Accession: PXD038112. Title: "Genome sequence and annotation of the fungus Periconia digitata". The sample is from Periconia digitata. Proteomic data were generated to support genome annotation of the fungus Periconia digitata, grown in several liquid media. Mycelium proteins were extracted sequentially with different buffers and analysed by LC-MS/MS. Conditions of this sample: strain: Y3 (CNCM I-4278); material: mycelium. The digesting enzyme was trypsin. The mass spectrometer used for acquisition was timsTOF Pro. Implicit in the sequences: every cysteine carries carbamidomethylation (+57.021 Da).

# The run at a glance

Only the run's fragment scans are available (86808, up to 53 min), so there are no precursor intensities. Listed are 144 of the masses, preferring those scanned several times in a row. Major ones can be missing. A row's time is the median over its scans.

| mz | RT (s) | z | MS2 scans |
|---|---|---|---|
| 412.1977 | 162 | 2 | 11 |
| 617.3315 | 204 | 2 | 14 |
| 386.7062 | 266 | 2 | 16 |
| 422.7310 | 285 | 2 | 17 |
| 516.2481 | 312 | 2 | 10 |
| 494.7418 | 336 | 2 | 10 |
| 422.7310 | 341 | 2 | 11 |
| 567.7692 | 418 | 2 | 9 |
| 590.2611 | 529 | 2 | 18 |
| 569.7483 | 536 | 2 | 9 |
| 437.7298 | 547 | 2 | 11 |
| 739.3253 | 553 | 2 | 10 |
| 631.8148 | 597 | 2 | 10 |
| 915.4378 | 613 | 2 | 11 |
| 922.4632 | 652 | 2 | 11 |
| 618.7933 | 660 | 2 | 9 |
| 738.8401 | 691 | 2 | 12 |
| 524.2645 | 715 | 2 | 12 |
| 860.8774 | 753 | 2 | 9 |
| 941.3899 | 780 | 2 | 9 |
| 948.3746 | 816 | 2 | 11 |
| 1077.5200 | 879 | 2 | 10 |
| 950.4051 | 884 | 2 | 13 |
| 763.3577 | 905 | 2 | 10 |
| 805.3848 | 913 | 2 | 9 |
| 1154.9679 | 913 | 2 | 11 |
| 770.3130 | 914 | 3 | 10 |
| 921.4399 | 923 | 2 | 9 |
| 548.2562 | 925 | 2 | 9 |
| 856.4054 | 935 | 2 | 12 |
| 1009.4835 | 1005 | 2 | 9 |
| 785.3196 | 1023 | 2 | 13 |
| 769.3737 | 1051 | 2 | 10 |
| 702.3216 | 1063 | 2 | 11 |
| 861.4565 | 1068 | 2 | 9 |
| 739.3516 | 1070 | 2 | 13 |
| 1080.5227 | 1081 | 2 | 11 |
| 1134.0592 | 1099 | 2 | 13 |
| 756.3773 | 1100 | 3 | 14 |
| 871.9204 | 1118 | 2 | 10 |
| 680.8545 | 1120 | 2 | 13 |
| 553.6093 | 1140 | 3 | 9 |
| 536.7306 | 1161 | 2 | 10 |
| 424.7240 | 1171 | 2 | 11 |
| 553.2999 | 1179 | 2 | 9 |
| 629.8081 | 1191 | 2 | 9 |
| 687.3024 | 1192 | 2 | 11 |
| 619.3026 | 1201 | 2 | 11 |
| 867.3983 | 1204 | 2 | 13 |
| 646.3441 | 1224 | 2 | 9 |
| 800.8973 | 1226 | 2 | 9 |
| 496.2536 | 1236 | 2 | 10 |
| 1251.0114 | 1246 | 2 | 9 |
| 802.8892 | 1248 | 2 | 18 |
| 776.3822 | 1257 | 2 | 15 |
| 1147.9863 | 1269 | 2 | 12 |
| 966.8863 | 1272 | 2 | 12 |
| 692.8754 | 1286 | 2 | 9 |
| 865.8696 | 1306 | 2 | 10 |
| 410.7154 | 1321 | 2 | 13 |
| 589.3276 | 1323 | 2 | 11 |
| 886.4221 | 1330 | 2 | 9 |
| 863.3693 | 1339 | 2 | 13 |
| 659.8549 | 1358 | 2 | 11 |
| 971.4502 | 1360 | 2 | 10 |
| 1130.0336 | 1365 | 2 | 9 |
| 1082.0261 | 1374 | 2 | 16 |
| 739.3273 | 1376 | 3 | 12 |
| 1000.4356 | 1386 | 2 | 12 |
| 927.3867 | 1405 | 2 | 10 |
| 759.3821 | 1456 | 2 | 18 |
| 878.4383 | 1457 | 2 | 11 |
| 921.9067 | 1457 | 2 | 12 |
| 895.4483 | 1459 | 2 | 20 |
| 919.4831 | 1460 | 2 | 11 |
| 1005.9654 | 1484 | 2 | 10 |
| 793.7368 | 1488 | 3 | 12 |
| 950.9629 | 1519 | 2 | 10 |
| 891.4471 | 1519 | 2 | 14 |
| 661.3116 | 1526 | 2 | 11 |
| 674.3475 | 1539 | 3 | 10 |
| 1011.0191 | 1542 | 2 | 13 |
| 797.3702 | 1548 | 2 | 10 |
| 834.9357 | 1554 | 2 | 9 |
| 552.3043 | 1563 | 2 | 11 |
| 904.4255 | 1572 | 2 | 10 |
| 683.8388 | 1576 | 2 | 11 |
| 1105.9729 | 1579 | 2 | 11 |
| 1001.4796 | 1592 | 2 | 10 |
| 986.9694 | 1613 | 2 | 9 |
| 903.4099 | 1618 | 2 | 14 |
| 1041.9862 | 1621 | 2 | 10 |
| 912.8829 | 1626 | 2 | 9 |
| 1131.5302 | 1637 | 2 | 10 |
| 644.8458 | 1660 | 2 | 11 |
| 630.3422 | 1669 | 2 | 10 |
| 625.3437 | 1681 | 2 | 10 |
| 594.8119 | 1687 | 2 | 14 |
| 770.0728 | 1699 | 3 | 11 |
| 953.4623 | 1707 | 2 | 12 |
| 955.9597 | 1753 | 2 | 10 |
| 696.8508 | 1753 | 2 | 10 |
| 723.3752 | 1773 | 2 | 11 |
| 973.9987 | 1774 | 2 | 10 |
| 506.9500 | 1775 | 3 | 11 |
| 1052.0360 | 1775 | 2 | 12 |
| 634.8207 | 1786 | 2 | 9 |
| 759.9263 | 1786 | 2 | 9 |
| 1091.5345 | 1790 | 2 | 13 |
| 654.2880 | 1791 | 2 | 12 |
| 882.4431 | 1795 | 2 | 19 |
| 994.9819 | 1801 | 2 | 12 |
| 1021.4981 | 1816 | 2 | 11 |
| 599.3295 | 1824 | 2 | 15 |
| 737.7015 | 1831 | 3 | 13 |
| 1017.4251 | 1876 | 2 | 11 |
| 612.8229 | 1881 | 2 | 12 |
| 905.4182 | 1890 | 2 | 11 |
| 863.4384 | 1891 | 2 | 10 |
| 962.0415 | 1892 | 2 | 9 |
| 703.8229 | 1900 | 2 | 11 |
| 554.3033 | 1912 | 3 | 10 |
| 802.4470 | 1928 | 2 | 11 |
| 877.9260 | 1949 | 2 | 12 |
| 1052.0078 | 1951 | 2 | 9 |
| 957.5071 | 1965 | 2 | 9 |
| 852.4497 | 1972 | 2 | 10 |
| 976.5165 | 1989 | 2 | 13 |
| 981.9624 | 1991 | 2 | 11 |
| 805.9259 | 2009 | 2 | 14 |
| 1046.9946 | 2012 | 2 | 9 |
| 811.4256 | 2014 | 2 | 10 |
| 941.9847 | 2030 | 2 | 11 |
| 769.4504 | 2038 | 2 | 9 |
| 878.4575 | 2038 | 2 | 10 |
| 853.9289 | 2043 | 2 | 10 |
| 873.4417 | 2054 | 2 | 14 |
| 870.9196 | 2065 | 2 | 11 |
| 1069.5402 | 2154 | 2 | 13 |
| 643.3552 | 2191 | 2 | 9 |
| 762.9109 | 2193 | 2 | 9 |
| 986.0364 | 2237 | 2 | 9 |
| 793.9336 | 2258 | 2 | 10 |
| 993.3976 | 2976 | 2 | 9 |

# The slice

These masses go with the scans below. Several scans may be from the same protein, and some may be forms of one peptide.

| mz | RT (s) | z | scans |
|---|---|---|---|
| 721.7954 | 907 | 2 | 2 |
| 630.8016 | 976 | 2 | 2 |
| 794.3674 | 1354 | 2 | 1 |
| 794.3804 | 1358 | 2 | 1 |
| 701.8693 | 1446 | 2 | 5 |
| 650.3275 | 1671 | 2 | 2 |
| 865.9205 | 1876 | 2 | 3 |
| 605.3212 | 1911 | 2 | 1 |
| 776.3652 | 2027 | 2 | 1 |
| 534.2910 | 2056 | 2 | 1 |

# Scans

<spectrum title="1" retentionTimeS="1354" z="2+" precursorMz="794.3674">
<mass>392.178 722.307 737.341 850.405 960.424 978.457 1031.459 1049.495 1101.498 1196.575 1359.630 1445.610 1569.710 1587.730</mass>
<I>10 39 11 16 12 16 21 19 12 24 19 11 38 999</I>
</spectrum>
Annotated peaks:
1587.730 p
722.307 y6
1196.575 y10
1359.630 y11
1049.495 y9
978.457 y8
850.405 y7
392.178 b3
Best match: DIYFAQKPDYDGR, 0.90

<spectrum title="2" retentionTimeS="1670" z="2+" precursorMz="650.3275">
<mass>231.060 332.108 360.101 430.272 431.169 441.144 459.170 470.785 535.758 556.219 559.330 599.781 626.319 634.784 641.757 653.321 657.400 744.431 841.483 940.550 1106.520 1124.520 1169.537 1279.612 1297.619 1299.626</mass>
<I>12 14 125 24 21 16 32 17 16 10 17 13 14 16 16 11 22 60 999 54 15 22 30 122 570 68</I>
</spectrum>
Annotated peaks:
841.483 y8
360.101 b3
744.431 y7
940.550 y9
459.170 b4
430.272 y4
657.400 y6
332.108 a3
231.060 b2
556.219 b5
Best match: DDEVPSVQAALR, 0.99

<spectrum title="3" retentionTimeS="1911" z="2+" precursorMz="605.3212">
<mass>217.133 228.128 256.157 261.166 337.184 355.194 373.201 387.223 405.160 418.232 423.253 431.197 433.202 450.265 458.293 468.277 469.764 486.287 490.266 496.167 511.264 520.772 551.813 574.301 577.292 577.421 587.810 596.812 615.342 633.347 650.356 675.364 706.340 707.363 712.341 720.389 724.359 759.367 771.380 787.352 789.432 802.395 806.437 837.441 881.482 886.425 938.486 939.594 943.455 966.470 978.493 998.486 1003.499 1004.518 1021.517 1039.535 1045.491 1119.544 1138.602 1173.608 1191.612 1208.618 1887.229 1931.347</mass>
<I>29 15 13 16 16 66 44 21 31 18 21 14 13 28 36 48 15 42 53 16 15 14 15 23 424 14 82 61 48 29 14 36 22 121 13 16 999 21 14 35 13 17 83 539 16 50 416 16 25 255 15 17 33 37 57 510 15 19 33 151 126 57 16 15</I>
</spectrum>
Annotated peaks:
724.359 y6
837.441 y7
1039.535 y9
577.292 y5
938.486 y8
355.194 b4-H2O
596.812 p-NH3 2+
1021.517 y9-H2O
490.266 y4
468.277 b5-H2O
615.342 b6-H2O
373.201 b4
486.287 b5
458.293 a5
1138.602 y10
706.340 y6-H2O
720.389 b7
511.264 y9-H2O 2+
Best match: AVTTLFSSLDR, 0.99

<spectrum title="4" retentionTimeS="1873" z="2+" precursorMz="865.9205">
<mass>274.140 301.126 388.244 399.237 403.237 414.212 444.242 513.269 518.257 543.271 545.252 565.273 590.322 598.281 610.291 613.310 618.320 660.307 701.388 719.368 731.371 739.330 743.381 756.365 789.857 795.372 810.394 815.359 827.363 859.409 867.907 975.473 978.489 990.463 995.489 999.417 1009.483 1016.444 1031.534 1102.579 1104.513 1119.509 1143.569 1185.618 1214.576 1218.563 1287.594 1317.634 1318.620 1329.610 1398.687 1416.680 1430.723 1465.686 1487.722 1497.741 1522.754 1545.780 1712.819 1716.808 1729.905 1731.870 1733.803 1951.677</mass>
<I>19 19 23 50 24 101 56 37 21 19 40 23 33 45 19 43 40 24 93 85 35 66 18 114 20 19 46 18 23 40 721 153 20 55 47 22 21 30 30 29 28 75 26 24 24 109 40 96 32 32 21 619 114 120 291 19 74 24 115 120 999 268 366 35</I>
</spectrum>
Annotated peaks:
975.473 y9
1430.723 y13
756.365 b6
1218.563 y11
414.212 b3
1317.634 y12
739.330 b6-NH3
444.242 y4
1287.594 b11
1104.513 y10
301.126 b2
610.291 b5-NH3
Best match: NWIVNEPSAEFPAEK, 0.90

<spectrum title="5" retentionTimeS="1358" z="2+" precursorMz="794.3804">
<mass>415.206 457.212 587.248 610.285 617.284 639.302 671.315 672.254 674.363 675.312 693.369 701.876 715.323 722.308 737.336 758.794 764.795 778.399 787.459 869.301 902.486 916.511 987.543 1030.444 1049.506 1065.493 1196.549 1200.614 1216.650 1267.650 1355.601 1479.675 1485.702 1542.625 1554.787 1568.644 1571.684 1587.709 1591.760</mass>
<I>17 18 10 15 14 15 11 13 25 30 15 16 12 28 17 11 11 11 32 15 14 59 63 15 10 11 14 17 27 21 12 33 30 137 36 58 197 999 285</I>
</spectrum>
The same precursor as scan 1 and at about the same time. Shared peaks include that scan's y6, y9 and y10.
Annotated peaks:
722.308 y6
610.285 b5
1196.549 y10
671.315 y11-H2O 2+
1049.506 y9
Best match: DIYFAQKPDYDGR, 0.90

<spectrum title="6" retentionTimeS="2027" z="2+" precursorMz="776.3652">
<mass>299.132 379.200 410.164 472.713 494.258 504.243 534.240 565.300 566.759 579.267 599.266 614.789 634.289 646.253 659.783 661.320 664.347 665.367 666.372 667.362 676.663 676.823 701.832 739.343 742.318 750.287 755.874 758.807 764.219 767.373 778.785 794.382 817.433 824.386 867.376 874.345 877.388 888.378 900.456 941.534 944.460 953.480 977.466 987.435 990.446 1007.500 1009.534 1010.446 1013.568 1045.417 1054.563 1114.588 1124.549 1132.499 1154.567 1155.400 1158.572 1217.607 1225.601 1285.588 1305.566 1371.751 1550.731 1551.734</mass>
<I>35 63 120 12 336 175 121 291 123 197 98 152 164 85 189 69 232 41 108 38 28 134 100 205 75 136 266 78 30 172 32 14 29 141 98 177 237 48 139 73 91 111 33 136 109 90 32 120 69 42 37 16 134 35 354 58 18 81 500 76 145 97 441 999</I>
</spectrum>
Annotated peaks:
1551.734 p
1225.601 y11
1154.567 y10
494.258 y4
565.300 y5
767.373 p-H2O 2+
987.435 b8
1007.500 y9
379.200 y3-H2O
888.378 b7
299.132 a2
Best match: YYAFDDLVAPSYK, 0.99

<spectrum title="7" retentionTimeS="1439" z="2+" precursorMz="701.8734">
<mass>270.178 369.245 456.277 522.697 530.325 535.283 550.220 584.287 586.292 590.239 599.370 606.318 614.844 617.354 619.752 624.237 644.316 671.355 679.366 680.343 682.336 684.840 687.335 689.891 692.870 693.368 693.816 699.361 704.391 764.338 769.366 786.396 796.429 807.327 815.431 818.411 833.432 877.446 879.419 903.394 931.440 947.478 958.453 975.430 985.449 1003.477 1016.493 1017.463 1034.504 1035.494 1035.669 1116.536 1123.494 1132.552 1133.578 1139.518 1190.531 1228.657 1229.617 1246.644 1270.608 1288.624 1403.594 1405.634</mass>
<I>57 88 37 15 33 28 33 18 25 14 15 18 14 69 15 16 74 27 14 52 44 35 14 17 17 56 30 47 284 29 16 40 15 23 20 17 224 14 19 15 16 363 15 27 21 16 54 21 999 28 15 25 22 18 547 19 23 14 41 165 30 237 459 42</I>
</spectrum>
Annotated peaks:
1034.504 y9
1133.578 y10
947.478 y8
704.391 y6
833.432 y7
1246.644 y11
369.245 b4
617.354 y5
270.178 b3
693.368 p-NH3 2+
1016.493 y9-H2O
699.361 b7
682.336 b7-NH3
1229.617 y11-NH3
786.396 b8
456.277 b5
530.325 y4
1116.536 y10-NH3
1017.463 y9-NH3
985.449 b10-NH3
815.431 y7-H2O
692.870 p-H2O 2+
769.366 b8-NH3
1228.657 b12
Best match: GVIVSNESSEIIR, 0.99

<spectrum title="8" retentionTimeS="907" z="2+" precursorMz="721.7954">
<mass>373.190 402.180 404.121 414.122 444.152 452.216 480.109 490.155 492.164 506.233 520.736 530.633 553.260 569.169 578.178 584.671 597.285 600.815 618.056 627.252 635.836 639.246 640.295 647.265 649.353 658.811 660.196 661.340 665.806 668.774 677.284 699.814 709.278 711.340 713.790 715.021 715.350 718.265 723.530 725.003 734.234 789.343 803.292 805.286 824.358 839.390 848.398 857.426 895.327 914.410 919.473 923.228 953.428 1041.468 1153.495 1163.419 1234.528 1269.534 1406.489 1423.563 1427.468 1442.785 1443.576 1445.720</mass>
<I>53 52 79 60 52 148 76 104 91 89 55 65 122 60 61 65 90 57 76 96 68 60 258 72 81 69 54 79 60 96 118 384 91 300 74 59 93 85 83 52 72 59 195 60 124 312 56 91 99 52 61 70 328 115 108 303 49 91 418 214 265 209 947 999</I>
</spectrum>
Annotated peaks: no ion series assigned
Best match: no reliable match

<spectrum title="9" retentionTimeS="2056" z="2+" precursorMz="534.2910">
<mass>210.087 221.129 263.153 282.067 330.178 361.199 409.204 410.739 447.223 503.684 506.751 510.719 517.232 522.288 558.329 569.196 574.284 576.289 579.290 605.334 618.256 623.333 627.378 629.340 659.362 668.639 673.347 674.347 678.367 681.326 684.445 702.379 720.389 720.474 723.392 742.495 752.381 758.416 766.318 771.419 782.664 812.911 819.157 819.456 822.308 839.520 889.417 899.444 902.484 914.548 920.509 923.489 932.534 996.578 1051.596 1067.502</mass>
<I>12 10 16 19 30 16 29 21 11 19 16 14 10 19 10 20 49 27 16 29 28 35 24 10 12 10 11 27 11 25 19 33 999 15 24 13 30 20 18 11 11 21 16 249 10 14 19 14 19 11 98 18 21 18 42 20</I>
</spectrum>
Annotated peaks:
720.389 y6
819.456 y7
920.509 y8
574.284 int. PTLFD
623.333 y5
702.379 y6-H2O
330.178 b3-H2O
409.204 y3
605.334 y5-H2O
522.288 y4
902.484 y8-H2O
659.362 b6
221.129 a2
Best match: FTVPTLFDK, 0.99

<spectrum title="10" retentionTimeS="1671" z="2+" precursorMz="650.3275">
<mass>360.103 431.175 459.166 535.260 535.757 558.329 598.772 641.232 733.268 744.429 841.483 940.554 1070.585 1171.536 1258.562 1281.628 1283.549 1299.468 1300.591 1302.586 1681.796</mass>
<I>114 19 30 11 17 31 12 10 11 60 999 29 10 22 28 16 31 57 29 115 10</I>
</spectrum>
Same precursor as scan 2 and at about the same time. Recurring here: that scan's b3, b4, y7, y8 and y9.
Annotated peaks:
841.483 y8
360.103 b3
744.429 y7
558.329 y5
459.166 b4
940.554 y9
431.175 a4
Best match: DDEVPSVQAALR, 0.90

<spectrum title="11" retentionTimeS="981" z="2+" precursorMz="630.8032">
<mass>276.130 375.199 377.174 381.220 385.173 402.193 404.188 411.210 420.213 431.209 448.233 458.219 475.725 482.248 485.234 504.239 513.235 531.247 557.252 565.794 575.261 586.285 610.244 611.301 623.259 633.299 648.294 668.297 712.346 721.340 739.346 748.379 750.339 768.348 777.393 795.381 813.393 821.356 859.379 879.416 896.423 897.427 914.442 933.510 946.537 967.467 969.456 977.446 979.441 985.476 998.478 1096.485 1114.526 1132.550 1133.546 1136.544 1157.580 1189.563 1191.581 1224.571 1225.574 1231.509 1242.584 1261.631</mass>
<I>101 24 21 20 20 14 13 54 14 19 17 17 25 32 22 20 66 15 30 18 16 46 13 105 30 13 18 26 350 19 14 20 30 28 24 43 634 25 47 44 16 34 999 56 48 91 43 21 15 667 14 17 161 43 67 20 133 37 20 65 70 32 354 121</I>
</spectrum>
Annotated peaks:
914.442 y8
985.476 y9
813.393 y7
712.346 y6
1114.526 y10-H2O
611.301 y5
276.130 b3
967.467 y9-H2O
586.285 y11-H2O 2+
1132.550 y10
795.381 y7-H2O
1189.563 y11
897.427 y8-NH3
1096.485 b11-H2O
896.423 y8-H2O
531.247 b6-H2O
Best match: AGFATTTEAYTK, 0.99

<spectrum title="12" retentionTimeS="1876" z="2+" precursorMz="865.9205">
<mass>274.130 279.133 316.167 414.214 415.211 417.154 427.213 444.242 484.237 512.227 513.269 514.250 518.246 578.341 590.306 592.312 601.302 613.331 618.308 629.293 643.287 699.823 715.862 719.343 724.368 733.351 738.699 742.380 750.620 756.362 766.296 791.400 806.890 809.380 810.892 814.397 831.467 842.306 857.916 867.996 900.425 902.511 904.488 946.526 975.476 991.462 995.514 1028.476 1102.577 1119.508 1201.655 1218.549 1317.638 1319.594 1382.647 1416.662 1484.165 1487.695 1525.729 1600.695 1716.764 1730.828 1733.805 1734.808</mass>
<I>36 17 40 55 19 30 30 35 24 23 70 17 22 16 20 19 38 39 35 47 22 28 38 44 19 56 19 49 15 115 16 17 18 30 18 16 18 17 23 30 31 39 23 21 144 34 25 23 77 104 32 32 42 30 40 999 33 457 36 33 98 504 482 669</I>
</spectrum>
The same precursor as scan 4 and at about the same time. The peaks in common include that scan's b3, b6, y4, y9, y11 and y12.
Annotated peaks:
1730.828 p
975.476 y9
756.362 b6
414.214 b3
1317.638 y12
715.862 y13 2+
444.242 y4
1218.549 y11
427.213 y4-NH3
791.400 y7
Best match: NWIVNEPSAEFPAEK, 0.65

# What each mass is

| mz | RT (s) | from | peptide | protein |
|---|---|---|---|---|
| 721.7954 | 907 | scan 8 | unknown | - |
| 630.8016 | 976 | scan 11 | AGFATTTEAYTK | GST N-terminal domain-containing protein (A0A9W4UU32) |
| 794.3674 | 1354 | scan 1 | DIYFAQKPDYDGR | GST N-terminal domain-containing protein (A0A9W4UU32) |
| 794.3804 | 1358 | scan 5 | DIYFAQKPDYDGR | GST N-terminal domain-containing protein (A0A9W4UU32) |
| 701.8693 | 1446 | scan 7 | GVIVSNESSEIIR | GST N-terminal domain-containing protein (A0A9W4UU32) |
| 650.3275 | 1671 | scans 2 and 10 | DDEVPSVQAALR | GST N-terminal domain-containing protein (A0A9W4UU32) |
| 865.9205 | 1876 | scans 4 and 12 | NWIVNEPSAEFPAEK | GST N-terminal domain-containing protein (A0A9W4UU32) |
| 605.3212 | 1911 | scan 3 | AVTTLFSSLDR | GST N-terminal domain-containing protein (A0A9W4UU32) |
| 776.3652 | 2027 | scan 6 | YYAFDDLVAPSYK | GST N-terminal domain-containing protein (A0A9W4UU32) |
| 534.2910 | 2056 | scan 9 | FTVPTLFDK | GST N-terminal domain-containing protein (A0A9W4UU32) |

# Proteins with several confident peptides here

- Scans 1, 2, 3, 4, 5, 6, 7, 9, 10 and 11: 8 peptides of GST N-terminal domain-containing protein (PDIGIT_LOCUS15288, A0A9W4UU32). These scans cover residues 71-85, 157-178, 181-193, 196-208, 239-261 and 368-379 of its 380 residues. Scan 12 may belong here too.